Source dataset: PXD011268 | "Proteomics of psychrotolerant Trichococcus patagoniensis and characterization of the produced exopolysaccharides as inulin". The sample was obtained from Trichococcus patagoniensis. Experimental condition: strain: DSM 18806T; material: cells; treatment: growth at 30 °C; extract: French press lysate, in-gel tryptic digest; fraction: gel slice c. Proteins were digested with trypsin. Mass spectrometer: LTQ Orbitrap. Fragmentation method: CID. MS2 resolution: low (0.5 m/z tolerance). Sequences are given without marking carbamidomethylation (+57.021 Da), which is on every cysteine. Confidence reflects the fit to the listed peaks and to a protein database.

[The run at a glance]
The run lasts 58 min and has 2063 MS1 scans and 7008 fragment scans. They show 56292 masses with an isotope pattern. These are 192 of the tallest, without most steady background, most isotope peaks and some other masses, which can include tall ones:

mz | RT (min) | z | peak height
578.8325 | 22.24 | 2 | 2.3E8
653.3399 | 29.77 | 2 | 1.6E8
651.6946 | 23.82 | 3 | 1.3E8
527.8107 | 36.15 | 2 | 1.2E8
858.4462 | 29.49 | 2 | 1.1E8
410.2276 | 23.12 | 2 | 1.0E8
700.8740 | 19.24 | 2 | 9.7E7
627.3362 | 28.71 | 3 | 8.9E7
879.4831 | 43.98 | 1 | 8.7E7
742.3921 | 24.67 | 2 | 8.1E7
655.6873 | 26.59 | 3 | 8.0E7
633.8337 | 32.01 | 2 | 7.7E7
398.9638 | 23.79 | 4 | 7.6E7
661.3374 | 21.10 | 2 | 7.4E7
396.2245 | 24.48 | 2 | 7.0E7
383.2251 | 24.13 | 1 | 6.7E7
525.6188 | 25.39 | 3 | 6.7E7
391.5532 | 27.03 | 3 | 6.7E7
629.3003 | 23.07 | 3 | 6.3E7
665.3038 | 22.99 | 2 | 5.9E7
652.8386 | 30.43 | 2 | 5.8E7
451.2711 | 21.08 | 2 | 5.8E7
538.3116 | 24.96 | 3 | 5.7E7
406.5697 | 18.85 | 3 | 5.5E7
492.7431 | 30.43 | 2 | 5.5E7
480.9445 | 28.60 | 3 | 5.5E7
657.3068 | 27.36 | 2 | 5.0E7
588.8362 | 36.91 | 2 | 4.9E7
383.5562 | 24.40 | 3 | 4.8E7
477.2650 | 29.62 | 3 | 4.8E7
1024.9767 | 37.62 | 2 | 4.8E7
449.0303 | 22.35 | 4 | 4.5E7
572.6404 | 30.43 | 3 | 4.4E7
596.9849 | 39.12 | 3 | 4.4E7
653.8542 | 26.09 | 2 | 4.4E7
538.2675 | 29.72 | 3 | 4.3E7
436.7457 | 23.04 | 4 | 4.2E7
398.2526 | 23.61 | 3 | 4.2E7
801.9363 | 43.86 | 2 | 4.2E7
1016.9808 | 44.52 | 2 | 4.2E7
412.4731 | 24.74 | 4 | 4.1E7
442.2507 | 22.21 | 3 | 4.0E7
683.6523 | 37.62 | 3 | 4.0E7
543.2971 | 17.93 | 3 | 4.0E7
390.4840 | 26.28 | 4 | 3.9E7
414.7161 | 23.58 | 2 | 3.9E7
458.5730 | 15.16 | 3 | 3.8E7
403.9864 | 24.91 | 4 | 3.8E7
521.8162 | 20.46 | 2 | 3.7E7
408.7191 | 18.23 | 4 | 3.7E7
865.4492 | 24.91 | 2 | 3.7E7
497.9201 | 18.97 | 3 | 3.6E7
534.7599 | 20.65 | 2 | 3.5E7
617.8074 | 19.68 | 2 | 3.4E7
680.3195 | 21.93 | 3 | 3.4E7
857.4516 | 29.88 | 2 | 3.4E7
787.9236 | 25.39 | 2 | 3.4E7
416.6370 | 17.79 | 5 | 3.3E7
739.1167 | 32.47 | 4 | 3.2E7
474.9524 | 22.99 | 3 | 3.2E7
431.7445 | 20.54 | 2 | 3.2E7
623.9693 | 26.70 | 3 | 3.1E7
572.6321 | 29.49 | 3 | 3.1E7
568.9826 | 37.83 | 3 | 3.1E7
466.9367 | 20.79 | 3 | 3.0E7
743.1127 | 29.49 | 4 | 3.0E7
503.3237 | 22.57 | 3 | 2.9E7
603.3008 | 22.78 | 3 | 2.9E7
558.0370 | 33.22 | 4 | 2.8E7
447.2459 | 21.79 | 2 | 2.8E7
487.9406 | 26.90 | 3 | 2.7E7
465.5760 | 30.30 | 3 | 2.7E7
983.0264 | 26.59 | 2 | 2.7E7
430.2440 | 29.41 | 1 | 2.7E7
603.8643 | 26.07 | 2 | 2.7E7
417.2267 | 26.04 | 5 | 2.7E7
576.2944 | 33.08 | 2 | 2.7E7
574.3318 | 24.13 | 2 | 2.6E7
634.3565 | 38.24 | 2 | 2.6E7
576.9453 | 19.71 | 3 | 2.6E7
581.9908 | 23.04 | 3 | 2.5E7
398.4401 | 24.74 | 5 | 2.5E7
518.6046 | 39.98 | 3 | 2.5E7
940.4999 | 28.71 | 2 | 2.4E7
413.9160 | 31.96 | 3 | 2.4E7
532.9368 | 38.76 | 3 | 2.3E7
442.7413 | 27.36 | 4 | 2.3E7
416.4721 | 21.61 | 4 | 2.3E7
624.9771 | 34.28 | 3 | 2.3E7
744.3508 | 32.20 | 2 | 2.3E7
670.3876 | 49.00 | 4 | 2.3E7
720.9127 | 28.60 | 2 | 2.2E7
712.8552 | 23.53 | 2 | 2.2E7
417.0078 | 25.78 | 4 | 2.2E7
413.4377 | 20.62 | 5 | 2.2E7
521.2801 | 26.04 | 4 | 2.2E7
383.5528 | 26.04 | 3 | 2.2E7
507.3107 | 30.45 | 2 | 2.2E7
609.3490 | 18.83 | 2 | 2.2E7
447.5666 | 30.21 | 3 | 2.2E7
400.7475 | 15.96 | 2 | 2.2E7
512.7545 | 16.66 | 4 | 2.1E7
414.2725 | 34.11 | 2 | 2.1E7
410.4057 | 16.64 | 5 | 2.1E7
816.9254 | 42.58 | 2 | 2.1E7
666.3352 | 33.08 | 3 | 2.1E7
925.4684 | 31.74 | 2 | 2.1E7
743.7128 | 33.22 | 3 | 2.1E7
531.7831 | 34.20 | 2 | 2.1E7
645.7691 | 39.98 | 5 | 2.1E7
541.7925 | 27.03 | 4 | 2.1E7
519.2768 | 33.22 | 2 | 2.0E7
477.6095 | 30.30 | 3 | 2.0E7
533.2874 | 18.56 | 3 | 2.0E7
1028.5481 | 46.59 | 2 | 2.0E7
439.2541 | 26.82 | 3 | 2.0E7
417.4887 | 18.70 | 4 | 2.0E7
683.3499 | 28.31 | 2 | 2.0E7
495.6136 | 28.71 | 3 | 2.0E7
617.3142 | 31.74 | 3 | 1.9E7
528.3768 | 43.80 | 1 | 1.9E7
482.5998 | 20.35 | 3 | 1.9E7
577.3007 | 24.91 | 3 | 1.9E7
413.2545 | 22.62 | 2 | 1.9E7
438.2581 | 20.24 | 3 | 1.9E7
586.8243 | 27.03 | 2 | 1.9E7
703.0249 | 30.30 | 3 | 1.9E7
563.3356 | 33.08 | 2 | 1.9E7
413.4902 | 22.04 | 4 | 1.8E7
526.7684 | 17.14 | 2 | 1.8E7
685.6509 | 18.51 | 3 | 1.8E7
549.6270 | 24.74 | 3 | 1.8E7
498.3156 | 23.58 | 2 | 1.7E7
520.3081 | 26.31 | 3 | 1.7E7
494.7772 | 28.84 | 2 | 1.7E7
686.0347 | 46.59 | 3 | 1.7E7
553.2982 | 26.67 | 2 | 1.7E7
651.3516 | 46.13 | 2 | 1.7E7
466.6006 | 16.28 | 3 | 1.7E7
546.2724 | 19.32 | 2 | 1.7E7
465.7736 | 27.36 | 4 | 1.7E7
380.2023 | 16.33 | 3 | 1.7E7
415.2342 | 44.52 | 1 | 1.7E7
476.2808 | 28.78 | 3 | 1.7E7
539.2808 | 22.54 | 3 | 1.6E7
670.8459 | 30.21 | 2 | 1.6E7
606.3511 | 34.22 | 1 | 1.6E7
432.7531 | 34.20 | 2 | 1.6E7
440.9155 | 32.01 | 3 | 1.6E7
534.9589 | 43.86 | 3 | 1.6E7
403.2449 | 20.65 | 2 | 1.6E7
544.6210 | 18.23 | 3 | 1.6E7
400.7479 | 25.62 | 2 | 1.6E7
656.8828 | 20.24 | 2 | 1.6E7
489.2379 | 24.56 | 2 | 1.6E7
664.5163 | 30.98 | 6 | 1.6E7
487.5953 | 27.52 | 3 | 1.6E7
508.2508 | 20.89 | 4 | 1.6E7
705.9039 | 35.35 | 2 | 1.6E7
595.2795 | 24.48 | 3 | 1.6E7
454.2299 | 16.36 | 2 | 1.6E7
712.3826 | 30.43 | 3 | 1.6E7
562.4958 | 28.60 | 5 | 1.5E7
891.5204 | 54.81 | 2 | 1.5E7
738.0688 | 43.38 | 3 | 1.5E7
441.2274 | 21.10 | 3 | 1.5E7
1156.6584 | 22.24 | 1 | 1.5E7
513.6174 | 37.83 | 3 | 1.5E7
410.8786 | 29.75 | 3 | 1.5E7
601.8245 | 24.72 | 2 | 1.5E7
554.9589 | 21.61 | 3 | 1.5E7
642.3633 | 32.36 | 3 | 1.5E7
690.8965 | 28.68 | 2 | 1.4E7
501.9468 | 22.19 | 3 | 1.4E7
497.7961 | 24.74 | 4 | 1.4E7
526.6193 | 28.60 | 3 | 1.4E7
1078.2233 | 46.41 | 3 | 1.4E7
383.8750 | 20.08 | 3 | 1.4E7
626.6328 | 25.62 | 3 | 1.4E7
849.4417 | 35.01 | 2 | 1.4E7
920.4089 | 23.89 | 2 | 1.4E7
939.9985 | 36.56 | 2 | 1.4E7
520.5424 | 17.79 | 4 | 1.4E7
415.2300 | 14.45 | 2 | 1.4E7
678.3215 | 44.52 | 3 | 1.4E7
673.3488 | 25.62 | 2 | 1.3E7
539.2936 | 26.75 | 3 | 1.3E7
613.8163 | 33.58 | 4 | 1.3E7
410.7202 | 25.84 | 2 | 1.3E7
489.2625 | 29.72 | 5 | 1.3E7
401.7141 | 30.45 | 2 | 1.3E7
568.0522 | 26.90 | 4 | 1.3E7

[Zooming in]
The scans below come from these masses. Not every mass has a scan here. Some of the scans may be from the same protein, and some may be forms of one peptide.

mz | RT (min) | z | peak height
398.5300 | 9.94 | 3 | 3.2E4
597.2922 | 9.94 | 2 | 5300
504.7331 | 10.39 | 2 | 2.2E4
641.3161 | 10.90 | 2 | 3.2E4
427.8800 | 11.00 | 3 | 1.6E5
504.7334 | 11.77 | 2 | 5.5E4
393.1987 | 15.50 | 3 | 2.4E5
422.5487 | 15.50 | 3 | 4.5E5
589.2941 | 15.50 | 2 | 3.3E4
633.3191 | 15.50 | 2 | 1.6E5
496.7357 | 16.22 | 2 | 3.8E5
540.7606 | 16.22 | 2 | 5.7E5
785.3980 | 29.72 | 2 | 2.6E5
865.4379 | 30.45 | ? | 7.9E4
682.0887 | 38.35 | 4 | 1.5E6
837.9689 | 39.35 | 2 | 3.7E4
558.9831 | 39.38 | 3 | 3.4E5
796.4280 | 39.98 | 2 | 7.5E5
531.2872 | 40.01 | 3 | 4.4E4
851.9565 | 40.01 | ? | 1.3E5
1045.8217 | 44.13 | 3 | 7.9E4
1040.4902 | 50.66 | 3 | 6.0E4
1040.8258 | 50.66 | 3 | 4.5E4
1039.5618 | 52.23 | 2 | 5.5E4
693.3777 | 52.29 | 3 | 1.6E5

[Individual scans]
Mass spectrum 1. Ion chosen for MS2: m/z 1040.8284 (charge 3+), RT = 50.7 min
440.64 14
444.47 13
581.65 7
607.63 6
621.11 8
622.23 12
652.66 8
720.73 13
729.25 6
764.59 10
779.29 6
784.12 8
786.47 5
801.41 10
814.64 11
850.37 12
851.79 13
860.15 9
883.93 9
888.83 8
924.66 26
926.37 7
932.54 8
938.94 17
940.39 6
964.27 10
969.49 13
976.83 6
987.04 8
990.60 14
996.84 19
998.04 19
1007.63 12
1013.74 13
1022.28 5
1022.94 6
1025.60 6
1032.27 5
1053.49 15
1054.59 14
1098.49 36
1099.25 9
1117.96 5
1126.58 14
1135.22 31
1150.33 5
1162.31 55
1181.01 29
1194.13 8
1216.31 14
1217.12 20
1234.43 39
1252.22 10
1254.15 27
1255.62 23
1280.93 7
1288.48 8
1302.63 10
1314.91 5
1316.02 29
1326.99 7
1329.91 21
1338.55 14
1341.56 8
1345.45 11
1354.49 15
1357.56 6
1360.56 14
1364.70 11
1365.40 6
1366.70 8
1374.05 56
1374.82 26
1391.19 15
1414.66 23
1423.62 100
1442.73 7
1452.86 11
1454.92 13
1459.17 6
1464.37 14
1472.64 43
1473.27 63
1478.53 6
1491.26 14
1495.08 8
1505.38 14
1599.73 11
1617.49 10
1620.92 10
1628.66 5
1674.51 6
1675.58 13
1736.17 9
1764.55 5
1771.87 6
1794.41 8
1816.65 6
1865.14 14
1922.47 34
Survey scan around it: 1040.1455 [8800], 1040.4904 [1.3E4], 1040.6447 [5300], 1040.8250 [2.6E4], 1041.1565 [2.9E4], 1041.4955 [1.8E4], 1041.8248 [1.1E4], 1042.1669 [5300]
Annotated peaks: [(444.47, "y4"), (850.37, "y7 +NEY"), (1013.74, "y8 +Y"), (1126.58, "y9 +L"), (1255.62, "y10 +E"), (786.47, "y13^2+ +MGQ"), (1628.66, "y14 +G"), (888.83, "y15^2+ +F"), (1098.49, "y19^2+"), (1162.31, "y20^2+ +Q"), (1234.43, "y22^2+ +SG"), (1316.02, "y23^2+ +Y"), (1053.49, "b11"), (1135.22, "b21^2+"), (1338.55, "b24^2+ +NEY"), (1374.05, "b25^2+ +A"), (1423.62, "b26^2+ +V"), (1473.27, "b27^2+ +V"), (1366.70, "y11-17"), (779.29, "b8-18"), (860.15, "b17-18^2+"), (1414.66, "b26-18^2+"), (1464.37, "b27-18^2+")]
Rank 1: ATAFVYSGQGAQYFGMGQELYNEYAVVR picked at isotope +1
P(correct): 90%
Other contenders: ATAFVYSGQGAQ[Deamidated]YFGMGQELYNEYAVVR [10%]
The extra dalton could be deamidation or an isotope peak.
Source protein: Malonyl CoA-acyl carrier protein transacylase (C8U37_10976, A0A2T5IKG3)

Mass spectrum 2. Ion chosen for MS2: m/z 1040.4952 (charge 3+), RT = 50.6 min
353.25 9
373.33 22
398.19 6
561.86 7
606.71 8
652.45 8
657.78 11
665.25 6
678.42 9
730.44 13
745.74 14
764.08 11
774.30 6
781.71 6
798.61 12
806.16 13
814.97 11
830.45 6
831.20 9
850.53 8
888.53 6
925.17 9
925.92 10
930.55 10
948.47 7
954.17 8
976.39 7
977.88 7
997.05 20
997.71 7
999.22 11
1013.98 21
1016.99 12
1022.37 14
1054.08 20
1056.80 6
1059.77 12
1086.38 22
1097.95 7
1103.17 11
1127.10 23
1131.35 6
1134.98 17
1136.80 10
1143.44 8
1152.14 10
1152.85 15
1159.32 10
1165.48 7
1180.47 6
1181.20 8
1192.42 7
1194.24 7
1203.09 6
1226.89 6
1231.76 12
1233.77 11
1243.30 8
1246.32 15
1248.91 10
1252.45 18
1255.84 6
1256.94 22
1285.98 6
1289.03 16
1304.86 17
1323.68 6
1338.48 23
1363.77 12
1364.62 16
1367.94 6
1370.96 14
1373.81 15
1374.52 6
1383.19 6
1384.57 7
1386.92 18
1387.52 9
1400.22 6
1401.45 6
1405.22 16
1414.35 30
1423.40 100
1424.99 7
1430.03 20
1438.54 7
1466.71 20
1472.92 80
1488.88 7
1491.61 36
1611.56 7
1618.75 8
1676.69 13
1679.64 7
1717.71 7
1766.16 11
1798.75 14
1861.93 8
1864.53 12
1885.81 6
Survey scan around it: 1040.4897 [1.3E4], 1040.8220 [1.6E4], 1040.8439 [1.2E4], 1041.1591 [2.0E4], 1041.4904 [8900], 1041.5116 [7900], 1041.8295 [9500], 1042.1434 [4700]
Annotated peaks: [(373.33, "y3 +VVR"), (850.53, "y7"), (1255.84, "y10 +ELY"), (814.97, "y14^2+"), (888.53, "y15^2+ +F"), (1097.95, "y19^2+"), (1491.61, "b14"), (1679.64, "b16 +GM"), (997.71, "b19^2+ +GQE"), (1054.08, "b20^2+ +L"), (1423.40, "b26^2+"), (1472.92, "b27^2+ +V"), (806.16, "y14-18^2+")]
Rank 1: ATAFVYSGQGAQYFGMGQELYNEYAVVR
P(correct): 90%
Other contenders: n/a
Source protein: Malonyl CoA-acyl carrier protein transacylase (C8U37_10976, A0A2T5IKG3)

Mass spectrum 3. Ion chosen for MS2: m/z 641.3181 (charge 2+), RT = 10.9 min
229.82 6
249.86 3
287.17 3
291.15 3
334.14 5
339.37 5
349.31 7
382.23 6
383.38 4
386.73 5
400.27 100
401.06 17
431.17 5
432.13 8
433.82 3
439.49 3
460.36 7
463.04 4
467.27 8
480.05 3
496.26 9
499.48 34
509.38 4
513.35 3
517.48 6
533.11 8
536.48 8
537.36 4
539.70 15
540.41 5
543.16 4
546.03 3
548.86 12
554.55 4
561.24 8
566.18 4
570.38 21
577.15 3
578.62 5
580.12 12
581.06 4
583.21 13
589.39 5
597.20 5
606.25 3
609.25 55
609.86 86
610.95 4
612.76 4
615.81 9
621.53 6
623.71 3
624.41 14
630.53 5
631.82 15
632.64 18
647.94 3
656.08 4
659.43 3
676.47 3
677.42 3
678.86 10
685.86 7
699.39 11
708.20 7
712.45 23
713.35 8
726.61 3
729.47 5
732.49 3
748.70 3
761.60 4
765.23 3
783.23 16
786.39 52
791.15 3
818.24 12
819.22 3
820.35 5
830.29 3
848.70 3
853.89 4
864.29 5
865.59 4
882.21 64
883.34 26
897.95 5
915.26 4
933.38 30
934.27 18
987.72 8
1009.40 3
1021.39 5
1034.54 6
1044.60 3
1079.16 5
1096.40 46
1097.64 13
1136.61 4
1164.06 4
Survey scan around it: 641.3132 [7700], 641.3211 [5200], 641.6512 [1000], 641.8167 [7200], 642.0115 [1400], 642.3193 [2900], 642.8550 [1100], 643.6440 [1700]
Annotated peaks: [(400.27, "y4"), (499.48, "y5 +V"), (570.38, "y6 +A"), (699.39, "y7 +E"), (786.39, "y8 +S"), (933.38, "y9 +M[Oxidation]"), (1096.40, "y10 +Y"), (548.86, "y10^2+"), (349.31, "b3 +GKY"), (496.26, "b4 +M[Oxidation]"), (583.21, "b5 +S"), (712.45, "b6 +E"), (783.23, "b7 +A"), (882.21, "b8 +V"), (382.23, "y4-18"), (539.70, "y10-18^2+"), (566.18, "b5-17"), (765.23, "b7-18"), (864.29, "b8-18"), (632.64, "precursor-18^2+"), (713.35, "b6 iso1"), (883.34, "b8 iso1"), (934.27, "y9 iso1")]
Rank 1: GKYM[Oxidation]SEAVPAGR
P(correct): 99%
Other contenders: n/a
Source protein: Malonyl CoA-acyl carrier protein transacylase (C8U37_10976, A0A2T5IKG3)

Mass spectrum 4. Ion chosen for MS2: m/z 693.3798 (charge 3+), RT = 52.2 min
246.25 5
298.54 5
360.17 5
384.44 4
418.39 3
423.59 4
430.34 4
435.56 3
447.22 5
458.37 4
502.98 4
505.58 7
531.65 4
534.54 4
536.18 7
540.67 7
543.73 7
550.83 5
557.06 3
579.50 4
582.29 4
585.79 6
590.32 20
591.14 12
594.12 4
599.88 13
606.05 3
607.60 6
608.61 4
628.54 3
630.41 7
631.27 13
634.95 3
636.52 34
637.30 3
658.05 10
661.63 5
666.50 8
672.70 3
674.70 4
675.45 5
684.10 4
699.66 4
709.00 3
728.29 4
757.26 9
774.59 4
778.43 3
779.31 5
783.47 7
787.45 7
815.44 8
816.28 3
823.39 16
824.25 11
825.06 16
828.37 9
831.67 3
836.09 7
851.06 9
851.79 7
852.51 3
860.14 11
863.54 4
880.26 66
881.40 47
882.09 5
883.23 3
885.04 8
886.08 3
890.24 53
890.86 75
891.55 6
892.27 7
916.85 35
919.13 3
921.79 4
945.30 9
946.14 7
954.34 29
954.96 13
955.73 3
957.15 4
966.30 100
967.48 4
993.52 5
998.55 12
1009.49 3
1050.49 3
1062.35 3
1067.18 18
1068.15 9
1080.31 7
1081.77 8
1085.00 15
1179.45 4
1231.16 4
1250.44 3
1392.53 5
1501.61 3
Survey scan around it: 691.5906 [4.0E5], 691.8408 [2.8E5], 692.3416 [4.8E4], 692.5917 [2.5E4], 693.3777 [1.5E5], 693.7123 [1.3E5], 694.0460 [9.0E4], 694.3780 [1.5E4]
Annotated peaks: [(246.25, "y2 +VK"), (430.34, "y4 +AL"), (823.39, "y7 +EYT"), (880.26, "y8 +G"), (993.52, "y9 +L"), (890.86, "y17^2+"), (954.34, "y18^2+ +Q"), (658.05, "b6"), (757.26, "b7 +V"), (828.37, "b8 +A"), (998.55, "b10 +GL"), (599.88, "b12^2+ +SL"), (825.06, "b16^2+"), (860.14, "b17^2+ +A"), (916.85, "b18^2+ +L"), (966.30, "b19^2+ +V"), (881.40, "y8 iso1")]
Rank 1: GIQPDFVAGLSLGEYTALVK
P(correct): 99%
Other contenders: n/a
Source protein: Malonyl CoA-acyl carrier protein transacylase (C8U37_10976, A0A2T5IKG3)

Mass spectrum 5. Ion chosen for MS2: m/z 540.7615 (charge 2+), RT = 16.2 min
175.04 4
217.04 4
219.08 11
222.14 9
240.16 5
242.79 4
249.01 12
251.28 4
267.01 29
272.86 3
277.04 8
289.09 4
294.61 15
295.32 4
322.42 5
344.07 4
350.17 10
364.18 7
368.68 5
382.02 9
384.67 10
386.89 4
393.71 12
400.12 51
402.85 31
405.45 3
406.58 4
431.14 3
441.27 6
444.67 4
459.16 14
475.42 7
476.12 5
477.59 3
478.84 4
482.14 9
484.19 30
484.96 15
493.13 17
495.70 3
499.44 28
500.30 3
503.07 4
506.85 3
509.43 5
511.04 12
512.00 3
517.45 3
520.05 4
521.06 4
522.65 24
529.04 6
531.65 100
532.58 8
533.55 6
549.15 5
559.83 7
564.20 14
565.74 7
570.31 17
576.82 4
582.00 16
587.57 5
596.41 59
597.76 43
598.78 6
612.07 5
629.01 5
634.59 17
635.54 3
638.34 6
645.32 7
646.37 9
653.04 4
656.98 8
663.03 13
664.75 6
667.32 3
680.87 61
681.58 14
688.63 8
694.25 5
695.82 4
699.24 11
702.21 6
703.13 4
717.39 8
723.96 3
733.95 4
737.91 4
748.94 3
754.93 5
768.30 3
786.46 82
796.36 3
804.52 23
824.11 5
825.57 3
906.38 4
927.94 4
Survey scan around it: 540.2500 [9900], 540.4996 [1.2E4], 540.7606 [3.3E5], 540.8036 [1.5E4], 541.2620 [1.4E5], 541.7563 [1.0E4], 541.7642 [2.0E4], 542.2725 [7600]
Relative to scan 3, the neutral mass is about 201.11 Da lighter. Recurring here: that scan's y4, y5, y6, y7 and y8. Shifted by that mass: that scan's b5 to 382.02 (b3 here), b6 to 511.04 (b4 here), b7 to 582.00 (b5 here).
Annotated peaks: [(175.04, "y1 +R"), (400.12, "y4 +PAG"), (499.44, "y5 +V"), (570.31, "y6 +A"), (699.24, "y7 +E"), (350.17, "y7^2+"), (786.46, "y8 +S"), (393.71, "y8^2+"), (459.16, "y9^2+ +M"), (382.02, "b3 +YMS"), (511.04, "b4 +E"), (582.00, "b5 +A"), (906.38, "b9"), (482.14, "y5-17"), (768.30, "y8-18"), (277.04, "b2-18"), (493.13, "b4-18"), (564.20, "b5-18"), (267.01, "a2"), (531.65, "precursor-18^2+"), (500.30, "y5 iso1"), (512.00, "b4 iso1")]
Rank 1: YMSEAVPAGR
P(correct): 99%
Other contenders: n/a
Source protein: Malonyl CoA-acyl carrier protein transacylase (C8U37_10976, A0A2T5IKG3)

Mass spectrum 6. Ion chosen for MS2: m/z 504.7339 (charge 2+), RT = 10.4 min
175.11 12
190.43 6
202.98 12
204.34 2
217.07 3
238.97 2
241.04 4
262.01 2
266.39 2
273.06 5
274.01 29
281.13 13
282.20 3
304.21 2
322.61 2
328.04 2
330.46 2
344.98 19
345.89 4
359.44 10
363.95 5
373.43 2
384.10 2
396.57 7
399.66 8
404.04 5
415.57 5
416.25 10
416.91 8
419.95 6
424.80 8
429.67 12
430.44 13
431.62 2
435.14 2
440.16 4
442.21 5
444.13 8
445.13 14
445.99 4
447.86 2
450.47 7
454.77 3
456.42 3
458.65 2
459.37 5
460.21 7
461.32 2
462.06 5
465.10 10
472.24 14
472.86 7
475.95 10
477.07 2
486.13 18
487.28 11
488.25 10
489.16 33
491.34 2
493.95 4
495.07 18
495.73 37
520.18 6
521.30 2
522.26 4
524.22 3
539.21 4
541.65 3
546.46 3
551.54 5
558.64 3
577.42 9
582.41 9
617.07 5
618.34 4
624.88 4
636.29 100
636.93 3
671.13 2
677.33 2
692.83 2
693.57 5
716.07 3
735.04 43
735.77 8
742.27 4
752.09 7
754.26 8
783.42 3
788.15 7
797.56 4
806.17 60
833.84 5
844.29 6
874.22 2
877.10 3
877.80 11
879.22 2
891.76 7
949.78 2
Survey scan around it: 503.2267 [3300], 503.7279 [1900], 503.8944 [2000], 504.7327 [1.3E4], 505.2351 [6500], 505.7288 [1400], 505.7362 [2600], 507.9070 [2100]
Annotated peaks: [(304.21, "y2 +ER"), (489.16, "y4 +NA"), (636.29, "y5 +M[Oxidation]"), (735.04, "y6 +V"), (806.17, "y7 +A"), (202.98, "b2 +MA"), (274.01, "b3 +A"), (520.18, "b5 +VM[Oxidation]"), (617.07, "b6-17"), (175.11, "y1 or a2"), (495.73, "precursor-18^2+"), (521.30, "b5 iso1")]
Rank 1: MAAVM[Oxidation]NAER
P(correct): 99%
Other contenders: n/a
Source protein: Malonyl CoA-acyl carrier protein transacylase (C8U37_10976, A0A2T5IKG3)

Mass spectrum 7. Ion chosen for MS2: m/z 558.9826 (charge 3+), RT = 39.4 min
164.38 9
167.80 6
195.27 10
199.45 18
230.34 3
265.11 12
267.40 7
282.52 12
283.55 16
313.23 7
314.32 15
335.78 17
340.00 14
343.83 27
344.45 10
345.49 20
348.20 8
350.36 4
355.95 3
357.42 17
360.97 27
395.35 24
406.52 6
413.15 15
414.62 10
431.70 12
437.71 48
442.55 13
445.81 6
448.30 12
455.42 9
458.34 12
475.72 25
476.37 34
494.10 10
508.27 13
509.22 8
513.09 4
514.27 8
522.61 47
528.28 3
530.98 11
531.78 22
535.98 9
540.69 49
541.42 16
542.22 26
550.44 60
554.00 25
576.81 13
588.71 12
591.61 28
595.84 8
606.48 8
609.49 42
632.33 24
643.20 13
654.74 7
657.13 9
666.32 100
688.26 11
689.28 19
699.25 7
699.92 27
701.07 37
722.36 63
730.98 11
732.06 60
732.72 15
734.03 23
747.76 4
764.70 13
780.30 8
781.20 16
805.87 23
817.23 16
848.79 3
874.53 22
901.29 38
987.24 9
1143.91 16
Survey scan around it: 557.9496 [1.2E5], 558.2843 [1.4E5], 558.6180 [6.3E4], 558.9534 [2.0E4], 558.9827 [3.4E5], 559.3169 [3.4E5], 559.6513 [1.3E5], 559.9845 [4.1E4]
Annotated peaks: [(476.37, "y4"), (688.26, "y6 +PD"), (732.06, "y13^2+"), (874.53, "b8"), (437.71, "b8^2+"), (722.36, "b13^2+"), (609.49, "y11-18^2+"), (195.27, "b2-18"), (591.61, "b11-18^2+ or y5")]
Rank 1: IVNIHPSLLPDFPGR
P(correct): 85%
Other contenders: n/a
Source protein: Phosphoribosylglycinamide formyltransferase (purN, A0A2T5IIH3)

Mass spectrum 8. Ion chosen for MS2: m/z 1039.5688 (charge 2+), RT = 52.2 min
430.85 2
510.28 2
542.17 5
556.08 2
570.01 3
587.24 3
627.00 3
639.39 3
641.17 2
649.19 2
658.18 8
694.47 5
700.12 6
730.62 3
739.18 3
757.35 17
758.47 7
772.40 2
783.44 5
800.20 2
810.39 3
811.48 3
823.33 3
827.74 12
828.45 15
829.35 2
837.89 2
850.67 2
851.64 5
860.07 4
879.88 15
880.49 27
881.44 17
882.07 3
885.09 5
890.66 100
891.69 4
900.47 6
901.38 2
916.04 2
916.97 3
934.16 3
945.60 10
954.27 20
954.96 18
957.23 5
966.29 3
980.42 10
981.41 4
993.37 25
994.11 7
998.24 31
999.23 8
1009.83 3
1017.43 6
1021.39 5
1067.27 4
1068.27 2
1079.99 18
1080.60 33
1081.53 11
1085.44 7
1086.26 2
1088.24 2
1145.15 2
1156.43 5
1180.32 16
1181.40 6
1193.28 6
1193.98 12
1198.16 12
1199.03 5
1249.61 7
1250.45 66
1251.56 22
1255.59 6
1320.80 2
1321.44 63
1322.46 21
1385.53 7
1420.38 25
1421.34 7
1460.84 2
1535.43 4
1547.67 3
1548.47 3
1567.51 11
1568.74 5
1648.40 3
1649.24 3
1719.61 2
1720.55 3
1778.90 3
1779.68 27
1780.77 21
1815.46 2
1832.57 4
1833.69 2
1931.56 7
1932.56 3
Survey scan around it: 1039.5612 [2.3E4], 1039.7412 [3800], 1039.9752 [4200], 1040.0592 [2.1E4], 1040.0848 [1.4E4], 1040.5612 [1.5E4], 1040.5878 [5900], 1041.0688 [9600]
Same neutral mass as scan 4, at another charge and at about the same time. Shared peaks include that scan's b7, b8, b10, y7, y8, y9, y17^2+ and y18^2+.
Annotated peaks: [(823.33, "y7"), (880.49, "y8 +G"), (993.37, "y9 +L"), (1080.60, "y10 +S"), (1250.45, "y12 +GL"), (1321.44, "y13 +A"), (1420.38, "y14 +V"), (1567.51, "y15 +F"), (1779.68, "y17 +PD"), (890.66, "y17^2+"), (954.27, "y18^2+ +Q"), (658.18, "b6"), (757.35, "b7 +V"), (828.45, "b8 +A"), (885.09, "b9 +G"), (998.24, "b10 +L"), (1085.44, "b11 +S"), (1255.59, "b13 +LG"), (1547.67, "b15 +EY"), (1648.40, "b16 +T"), (1719.61, "b17 +A"), (1832.57, "b18 +L"), (641.17, "b6-17"), (739.18, "b7-18"), (980.42, "b10-18"), (1067.27, "b11-18"), (1180.32, "b12-18"), (800.20, "a8"), (758.47, "b7 iso1"), (829.35, "b8 iso1"), (881.44, "y8 iso1"), (999.23, "b10 iso1"), (1081.53, "y10 iso1"), (1086.26, "b11 iso1"), (1251.56, "y12 iso1"), (1322.46, "y13 iso1"), (1421.34, "y14 iso1"), (1548.47, "b15 iso1"), (1649.24, "b16 iso1"), (1780.77, "y17 iso1"), (1833.69, "b18 iso1")]
Rank 1: GIQPDFVAGLSLGEYTALVK
P(correct): 99%
Other contenders: n/a
Source protein: Malonyl CoA-acyl carrier protein transacylase (C8U37_10976, A0A2T5IKG3)

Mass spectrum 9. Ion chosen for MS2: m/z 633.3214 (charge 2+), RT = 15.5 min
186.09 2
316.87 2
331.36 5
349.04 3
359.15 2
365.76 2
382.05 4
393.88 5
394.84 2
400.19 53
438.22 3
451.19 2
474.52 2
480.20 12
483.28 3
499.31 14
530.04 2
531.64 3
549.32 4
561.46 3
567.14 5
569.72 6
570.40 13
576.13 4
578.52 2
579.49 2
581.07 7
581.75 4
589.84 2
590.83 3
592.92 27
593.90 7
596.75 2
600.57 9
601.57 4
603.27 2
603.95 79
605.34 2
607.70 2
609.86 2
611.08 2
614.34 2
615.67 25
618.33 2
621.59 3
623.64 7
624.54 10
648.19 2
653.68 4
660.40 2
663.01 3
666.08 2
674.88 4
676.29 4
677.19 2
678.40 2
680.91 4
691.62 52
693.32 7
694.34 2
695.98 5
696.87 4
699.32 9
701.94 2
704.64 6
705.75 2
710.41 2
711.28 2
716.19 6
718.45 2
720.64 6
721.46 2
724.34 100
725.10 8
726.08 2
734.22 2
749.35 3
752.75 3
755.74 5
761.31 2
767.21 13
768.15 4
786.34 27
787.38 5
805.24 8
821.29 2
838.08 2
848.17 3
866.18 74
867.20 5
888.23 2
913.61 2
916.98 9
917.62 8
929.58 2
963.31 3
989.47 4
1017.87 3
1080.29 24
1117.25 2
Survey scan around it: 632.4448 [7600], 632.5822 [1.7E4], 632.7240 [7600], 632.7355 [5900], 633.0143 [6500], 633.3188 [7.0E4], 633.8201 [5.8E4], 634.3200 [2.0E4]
Compared with scan 3, the neutral mass is about 15.99 Da lighter. The peaks in common include scan 3's b3, y4, y5, y6, y7 and y8. Shifted by that mass: that scan's b4 to 480.20, b5 to 567.14, b7 to 767.21, b8 to 866.18, y9 to 917.62.
Annotated peaks: [(400.19, "y4"), (499.31, "y5 +V"), (570.40, "y6 +A"), (699.32, "y7 +E"), (786.34, "y8 +S"), (917.62, "y9 +M"), (1080.29, "y10 +Y"), (349.04, "b3 +GKY"), (480.20, "b4 +M"), (567.14, "b5 +S"), (767.21, "b7 +EA"), (866.18, "b8 +V"), (963.31, "b9 +P"), (549.32, "b5-18"), (749.35, "b7-18"), (624.54, "precursor-18^2+"), (768.15, "b7 iso1"), (787.38, "y8 iso1"), (867.20, "b8 iso1")]
Rank 1: GKYMSEAVPAGR
P(correct): 99%
Other contenders: n/a
Source protein: Malonyl CoA-acyl carrier protein transacylase (C8U37_10976, A0A2T5IKG3)

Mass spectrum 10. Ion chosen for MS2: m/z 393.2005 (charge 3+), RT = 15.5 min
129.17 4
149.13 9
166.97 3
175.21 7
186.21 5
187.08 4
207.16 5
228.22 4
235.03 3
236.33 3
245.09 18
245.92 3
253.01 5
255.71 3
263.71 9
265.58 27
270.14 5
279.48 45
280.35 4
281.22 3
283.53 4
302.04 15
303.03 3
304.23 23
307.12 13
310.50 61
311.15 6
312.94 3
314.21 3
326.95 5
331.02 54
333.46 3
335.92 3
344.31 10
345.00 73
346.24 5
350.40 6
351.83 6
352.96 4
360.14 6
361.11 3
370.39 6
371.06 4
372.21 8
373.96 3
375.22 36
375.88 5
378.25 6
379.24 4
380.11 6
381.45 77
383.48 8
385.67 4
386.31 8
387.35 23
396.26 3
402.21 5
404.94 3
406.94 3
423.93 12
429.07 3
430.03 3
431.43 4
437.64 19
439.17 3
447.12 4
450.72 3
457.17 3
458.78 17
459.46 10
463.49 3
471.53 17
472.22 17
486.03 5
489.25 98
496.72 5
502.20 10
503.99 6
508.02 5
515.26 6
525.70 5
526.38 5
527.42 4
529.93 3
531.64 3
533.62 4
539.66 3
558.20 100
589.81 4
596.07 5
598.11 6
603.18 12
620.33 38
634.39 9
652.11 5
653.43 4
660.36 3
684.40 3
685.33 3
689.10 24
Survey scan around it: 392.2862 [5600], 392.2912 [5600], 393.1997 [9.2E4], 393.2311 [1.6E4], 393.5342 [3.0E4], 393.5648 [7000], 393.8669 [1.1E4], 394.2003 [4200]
Annotated peaks: [(175.21, "y1 +R"), (304.23, "y2 +E"), (375.22, "y3 +A"), (489.25, "y4 +N"), (245.09, "y4^2+"), (620.33, "y5 +M"), (310.50, "y5^2+"), (186.21, "b2 +GK"), (558.20, "b6"), (279.48, "b6^2+"), (345.00, "b7^2+ +M"), (437.64, "b9^2+ +NA"), (502.20, "b10^2+ +E"), (472.22, "y4-17")]
Rank 1: GKMAAVMNAER
P(correct): 99%
Other contenders: n/a
Source protein: Malonyl CoA-acyl carrier protein transacylase (C8U37_10976, A0A2T5IKG3)

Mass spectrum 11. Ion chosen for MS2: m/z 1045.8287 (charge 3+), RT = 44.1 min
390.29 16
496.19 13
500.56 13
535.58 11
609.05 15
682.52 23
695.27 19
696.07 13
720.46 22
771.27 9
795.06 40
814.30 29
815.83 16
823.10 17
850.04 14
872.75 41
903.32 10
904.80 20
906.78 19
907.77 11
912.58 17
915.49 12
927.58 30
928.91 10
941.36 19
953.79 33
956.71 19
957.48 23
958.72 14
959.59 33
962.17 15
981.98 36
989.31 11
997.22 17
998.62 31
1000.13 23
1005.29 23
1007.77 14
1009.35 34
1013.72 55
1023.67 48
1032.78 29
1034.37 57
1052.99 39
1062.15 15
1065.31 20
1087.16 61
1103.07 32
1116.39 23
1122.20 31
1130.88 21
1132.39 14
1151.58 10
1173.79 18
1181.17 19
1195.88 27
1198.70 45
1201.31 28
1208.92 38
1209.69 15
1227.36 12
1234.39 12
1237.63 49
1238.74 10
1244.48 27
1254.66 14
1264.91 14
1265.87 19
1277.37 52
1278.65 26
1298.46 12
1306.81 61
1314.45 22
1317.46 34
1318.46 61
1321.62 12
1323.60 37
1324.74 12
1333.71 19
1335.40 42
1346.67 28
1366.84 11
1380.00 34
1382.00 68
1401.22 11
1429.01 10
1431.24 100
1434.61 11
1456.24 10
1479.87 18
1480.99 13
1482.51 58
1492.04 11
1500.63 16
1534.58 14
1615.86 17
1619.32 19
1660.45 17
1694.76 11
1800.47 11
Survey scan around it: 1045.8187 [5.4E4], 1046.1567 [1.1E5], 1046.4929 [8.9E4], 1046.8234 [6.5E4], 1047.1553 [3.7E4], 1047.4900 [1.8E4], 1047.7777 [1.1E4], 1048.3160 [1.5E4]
Annotated peaks: [(1013.72, "y8"), (823.10, "y14^2+"), (1198.70, "y21^2+"), (1323.60, "y23^2+ +YS"), (1482.51, "y26^2+ +AFV"), (1062.15, "b20^2+"), (1264.91, "b23^2+ +YNE"), (1346.67, "b24^2+ +Y"), (1382.00, "b25^2+ +A"), (1052.99, "b20-18^2+")]
Rank 1: ATAFVYSGQGAQYFGM[Oxidation]GQELYNEYAVVR
P(correct): 90%
Other contenders: n/a
Source protein: Malonyl CoA-acyl carrier protein transacylase (C8U37_10976, A0A2T5IKG3)

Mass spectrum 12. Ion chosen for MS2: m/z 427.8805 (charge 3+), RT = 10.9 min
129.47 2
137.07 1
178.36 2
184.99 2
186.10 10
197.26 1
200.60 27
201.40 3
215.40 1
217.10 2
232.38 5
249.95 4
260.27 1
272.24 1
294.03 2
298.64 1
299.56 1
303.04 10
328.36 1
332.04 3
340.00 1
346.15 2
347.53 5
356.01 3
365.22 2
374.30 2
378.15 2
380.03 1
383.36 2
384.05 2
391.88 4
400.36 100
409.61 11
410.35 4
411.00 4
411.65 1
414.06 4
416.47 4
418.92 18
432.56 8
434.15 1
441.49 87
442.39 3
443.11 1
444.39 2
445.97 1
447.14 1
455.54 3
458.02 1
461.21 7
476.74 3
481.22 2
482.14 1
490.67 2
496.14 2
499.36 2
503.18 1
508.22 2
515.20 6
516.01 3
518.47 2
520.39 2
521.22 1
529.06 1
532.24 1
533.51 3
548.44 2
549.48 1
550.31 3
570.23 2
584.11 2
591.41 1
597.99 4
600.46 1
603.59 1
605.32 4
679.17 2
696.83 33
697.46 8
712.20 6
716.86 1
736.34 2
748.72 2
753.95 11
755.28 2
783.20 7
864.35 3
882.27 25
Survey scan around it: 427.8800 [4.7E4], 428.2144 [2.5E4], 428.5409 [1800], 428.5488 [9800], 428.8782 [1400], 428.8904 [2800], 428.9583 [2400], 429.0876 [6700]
The same neutral mass as scan 3, in a different charge state and at about the same time. Recurring here: that scan's b6, b7, b8, y4 and y5.
Annotated peaks: [(303.04, "y3 +AGR"), (400.36, "y4 +P"), (200.60, "y4^2+"), (499.36, "y5 +V"), (186.10, "b2 +GK"), (712.20, "b6"), (783.20, "b7 +A"), (882.27, "b8 +V"), (441.49, "b8^2+"), (332.04, "b3-17"), (864.35, "b8-18")]
Rank 1: GKYM[Oxidation]SEAVPAGR
P(correct): 99%
Other contenders: n/a
Source protein: Malonyl CoA-acyl carrier protein transacylase (C8U37_10976, A0A2T5IKG3)

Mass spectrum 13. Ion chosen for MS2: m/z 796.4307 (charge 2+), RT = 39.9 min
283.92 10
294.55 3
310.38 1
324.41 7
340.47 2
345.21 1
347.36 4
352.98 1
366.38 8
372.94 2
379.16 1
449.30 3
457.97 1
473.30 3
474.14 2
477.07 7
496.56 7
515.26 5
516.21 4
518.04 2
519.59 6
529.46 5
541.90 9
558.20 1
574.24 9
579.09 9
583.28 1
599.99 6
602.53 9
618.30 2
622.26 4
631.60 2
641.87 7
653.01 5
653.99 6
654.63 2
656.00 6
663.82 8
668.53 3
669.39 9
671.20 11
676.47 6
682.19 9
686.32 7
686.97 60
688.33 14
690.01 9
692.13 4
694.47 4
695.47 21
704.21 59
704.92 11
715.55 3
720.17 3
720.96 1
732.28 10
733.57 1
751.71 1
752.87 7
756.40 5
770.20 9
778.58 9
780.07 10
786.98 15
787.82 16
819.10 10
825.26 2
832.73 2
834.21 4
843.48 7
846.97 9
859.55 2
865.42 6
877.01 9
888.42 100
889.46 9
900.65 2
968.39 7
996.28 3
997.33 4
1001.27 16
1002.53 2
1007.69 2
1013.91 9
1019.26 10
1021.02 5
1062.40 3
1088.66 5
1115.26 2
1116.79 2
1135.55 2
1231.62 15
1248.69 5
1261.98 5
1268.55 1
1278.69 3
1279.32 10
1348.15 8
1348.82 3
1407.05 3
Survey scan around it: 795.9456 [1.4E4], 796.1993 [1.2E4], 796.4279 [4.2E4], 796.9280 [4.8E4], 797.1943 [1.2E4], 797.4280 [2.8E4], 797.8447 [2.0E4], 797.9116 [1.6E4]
Annotated peaks: [(579.09, "y5"), (692.13, "y6 +I"), (888.42, "y8 +PV"), (1001.27, "y9 +I"), (1278.69, "y11 +YN"), (477.07, "b4"), (704.21, "b6 +NI"), (574.24, "b5-17"), (686.32, "b6-18"), (686.97, "b6-17"), (996.28, "b9-17"), (889.46, "y8 iso1")]
Rank 1: ANQYNIPVISFTPK
P(correct): 99%
Other contenders: n/a
Source protein: Phosphoribosylglycinamide formyltransferase (purN, A0A2T5IIH3)

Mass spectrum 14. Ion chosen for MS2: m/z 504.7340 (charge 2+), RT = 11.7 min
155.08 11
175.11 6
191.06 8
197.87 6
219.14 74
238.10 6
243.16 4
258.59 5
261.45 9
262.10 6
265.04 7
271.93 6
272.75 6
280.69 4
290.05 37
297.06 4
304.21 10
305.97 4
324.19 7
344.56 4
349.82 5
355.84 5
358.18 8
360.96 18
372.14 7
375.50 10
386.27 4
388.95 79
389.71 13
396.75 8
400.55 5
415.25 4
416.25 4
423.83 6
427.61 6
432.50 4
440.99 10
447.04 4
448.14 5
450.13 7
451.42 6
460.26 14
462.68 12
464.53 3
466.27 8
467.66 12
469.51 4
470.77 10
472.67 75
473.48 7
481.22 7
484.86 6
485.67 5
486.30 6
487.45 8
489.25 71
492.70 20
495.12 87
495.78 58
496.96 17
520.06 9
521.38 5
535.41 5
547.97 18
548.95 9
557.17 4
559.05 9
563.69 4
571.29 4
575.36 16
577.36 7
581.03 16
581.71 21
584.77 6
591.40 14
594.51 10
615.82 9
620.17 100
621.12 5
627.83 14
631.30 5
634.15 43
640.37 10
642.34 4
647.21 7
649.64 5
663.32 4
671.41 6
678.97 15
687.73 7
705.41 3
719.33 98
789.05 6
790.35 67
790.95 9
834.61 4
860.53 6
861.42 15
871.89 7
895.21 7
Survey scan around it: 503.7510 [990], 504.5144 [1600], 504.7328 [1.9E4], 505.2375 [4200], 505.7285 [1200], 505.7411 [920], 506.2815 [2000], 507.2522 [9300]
The same precursor as scan 6. A modification may sit on another residue here, which would move the fragments between the two sites. Shared peaks include scan 6's b5, y2 and y4.
Annotated peaks: [(175.11, "y1 +R"), (304.21, "y2 +E"), (489.25, "y4 +NA"), (620.17, "y5 +M"), (719.33, "y6 +V"), (790.35, "y7 +A"), (861.42, "y8 +A"), (219.14, "b2 +M[Oxidation]A"), (290.05, "b3 +A"), (520.06, "b5 +VM"), (634.15, "b6 +N"), (705.41, "b7 +A"), (358.18, "y3-17"), (191.06, "a2"), (262.10, "a3"), (495.78, "precursor-18^2+"), (621.12, "y5 iso1")]
Rank 1: M[Oxidation]AAVMNAER
P(correct): 99%
Other contenders: n/a
Source protein: Malonyl CoA-acyl carrier protein transacylase (C8U37_10976, A0A2T5IKG3)

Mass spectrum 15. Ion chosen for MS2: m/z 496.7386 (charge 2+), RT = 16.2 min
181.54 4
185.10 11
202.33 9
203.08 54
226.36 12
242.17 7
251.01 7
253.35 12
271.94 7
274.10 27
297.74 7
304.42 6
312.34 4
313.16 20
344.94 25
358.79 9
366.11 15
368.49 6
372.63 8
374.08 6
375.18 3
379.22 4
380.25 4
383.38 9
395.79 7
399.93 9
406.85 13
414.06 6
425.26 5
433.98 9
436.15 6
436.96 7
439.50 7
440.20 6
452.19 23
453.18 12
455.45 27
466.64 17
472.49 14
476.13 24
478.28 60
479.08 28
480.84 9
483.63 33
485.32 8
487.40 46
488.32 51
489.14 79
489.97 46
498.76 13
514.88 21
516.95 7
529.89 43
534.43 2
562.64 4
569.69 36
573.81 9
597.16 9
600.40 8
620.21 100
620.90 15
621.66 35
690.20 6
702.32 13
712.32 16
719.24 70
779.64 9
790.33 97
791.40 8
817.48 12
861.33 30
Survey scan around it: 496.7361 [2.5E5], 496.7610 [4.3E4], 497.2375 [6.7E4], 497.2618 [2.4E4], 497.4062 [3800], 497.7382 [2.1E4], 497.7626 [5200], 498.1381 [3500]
Compared with scan 6, the neutral mass is about 15.99 Da lighter. Recurring here: that scan's b2, b3 and y4. Moved by the same mass: that scan's y5 to 620.21, y6 to 719.24, y7 to 790.33.
Annotated peaks: [(375.18, "y3 +AER"), (489.14, "y4 +N"), (620.21, "y5 +M"), (719.24, "y6 +V"), (790.33, "y7 +A"), (395.79, "y7^2+"), (861.33, "y8 +A"), (203.08, "b2 +MA"), (274.10, "b3 +A"), (185.10, "b2-18"), (476.13, "a5"), (487.40, "precursor-18^2+"), (791.40, "y7 iso1")]
Rank 1: MAAVMNAER
P(correct): 99%
Other contenders: n/a
Source protein: Malonyl CoA-acyl carrier protein transacylase (C8U37_10976, A0A2T5IKG3)

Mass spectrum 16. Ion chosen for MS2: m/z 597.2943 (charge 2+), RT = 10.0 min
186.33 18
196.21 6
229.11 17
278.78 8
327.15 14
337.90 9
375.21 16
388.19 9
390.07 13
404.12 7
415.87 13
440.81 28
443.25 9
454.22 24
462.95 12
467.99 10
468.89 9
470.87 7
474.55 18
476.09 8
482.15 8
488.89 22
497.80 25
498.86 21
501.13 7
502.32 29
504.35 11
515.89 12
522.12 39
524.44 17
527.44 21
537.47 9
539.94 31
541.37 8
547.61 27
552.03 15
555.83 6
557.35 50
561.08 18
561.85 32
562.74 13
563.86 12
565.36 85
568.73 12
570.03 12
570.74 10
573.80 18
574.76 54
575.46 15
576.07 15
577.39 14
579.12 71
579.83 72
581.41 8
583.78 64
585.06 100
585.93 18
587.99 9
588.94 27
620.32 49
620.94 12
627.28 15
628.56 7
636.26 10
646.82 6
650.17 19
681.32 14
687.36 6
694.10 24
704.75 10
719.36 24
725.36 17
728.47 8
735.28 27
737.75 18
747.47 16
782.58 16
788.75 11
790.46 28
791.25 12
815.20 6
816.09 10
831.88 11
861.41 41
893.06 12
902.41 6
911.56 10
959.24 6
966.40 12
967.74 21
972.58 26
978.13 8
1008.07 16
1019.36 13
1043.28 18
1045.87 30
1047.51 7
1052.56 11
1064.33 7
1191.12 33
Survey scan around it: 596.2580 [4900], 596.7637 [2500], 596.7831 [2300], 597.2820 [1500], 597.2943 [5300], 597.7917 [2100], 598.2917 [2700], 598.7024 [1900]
Relative to scan 14, the neutral mass is about 185.12 Da heavier. The peaks in common include that scan's y5, y6, y7 and y8. Moved by the same mass: that scan's b2 to 404.12 (b4 here).
Annotated peaks: [(375.21, "y3 +AER"), (620.32, "y5 +MN"), (719.36, "y6 +V"), (790.46, "y7 +A"), (861.41, "y8 +A"), (404.12, "b4"), (557.35, "b6-17"), (687.36, "b7-18")]
Rank 1: GKM[Oxidation]AAVMNAER
P(correct): 99%
Other contenders: n/a
Source protein: Malonyl CoA-acyl carrier protein transacylase (C8U37_10976, A0A2T5IKG3)

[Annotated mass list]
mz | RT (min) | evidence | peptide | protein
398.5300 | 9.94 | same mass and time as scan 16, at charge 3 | GKM[Oxidation]AAVMNAER | Malonyl CoA-acyl carrier protein transacylase (A0A2T5IKG3)
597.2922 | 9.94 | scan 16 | GKM[Oxidation]AAVMNAER | Malonyl CoA-acyl carrier protein transacylase (A0A2T5IKG3)
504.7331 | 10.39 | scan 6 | MAAVM[Oxidation]NAER | Malonyl CoA-acyl carrier protein transacylase (A0A2T5IKG3)
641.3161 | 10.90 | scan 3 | GKYM[Oxidation]SEAVPAGR | Malonyl CoA-acyl carrier protein transacylase (A0A2T5IKG3)
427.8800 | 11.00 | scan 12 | GKYM[Oxidation]SEAVPAGR | Malonyl CoA-acyl carrier protein transacylase (A0A2T5IKG3)
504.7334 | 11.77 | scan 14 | M[Oxidation]AAVMNAER | Malonyl CoA-acyl carrier protein transacylase (A0A2T5IKG3)
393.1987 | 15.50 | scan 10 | GKMAAVMNAER | Malonyl CoA-acyl carrier protein transacylase (A0A2T5IKG3)
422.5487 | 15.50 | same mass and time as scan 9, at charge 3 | GKYMSEAVPAGR | Malonyl CoA-acyl carrier protein transacylase (A0A2T5IKG3)
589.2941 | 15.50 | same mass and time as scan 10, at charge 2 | GKMAAVMNAER | Malonyl CoA-acyl carrier protein transacylase (A0A2T5IKG3)
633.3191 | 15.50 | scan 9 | GKYMSEAVPAGR | Malonyl CoA-acyl carrier protein transacylase (A0A2T5IKG3)
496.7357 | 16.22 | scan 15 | MAAVMNAER | Malonyl CoA-acyl carrier protein transacylase (A0A2T5IKG3)
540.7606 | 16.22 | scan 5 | YMSEAVPAGR | Malonyl CoA-acyl carrier protein transacylase (A0A2T5IKG3)
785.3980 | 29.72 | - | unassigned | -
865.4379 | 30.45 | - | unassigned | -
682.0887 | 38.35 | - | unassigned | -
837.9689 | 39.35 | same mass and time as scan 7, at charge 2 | IVNIHPSLLPDFPGR | purN
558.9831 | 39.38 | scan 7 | IVNIHPSLLPDFPGR | purN
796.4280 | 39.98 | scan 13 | ANQYNIPVISFTPK | purN
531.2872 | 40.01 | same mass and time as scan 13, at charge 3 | ANQYNIPVISFTPK | purN
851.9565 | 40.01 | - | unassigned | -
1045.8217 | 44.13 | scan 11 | ATAFVYSGQGAQYFGM[Oxidation]GQELYNEYAVVR | Malonyl CoA-acyl carrier protein transacylase (A0A2T5IKG3)
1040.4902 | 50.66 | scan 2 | ATAFVYSGQGAQYFGMGQELYNEYAVVR | Malonyl CoA-acyl carrier protein transacylase (A0A2T5IKG3)
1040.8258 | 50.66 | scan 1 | ATAFVYSGQGAQYFGMGQELYNEYAVVR picked at isotope +1 | Malonyl CoA-acyl carrier protein transacylase (A0A2T5IKG3)
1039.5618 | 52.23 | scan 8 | GIQPDFVAGLSLGEYTALVK | Malonyl CoA-acyl carrier protein transacylase (A0A2T5IKG3)
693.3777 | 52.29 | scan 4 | GIQPDFVAGLSLGEYTALVK | Malonyl CoA-acyl carrier protein transacylase (A0A2T5IKG3)

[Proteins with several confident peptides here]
- Scans 1, 2, 3, 4, 5, 6, 8, 9, 10, 11, 12, 14, 15 and 16: 6 peptides of Malonyl CoA-acyl carrier protein transacylase (C8U37_10976, A0A2T5IKG3). These scans cover residues 2-29, 79-98 and 115-137 of its 308 residues.
- Scans 7 and 13: 2 peptides of Phosphoribosylglycinamide formyltransferase (purN, A0A2T5IIH3). These scans cover residues 46-59 and 104-118 of its 190 residues.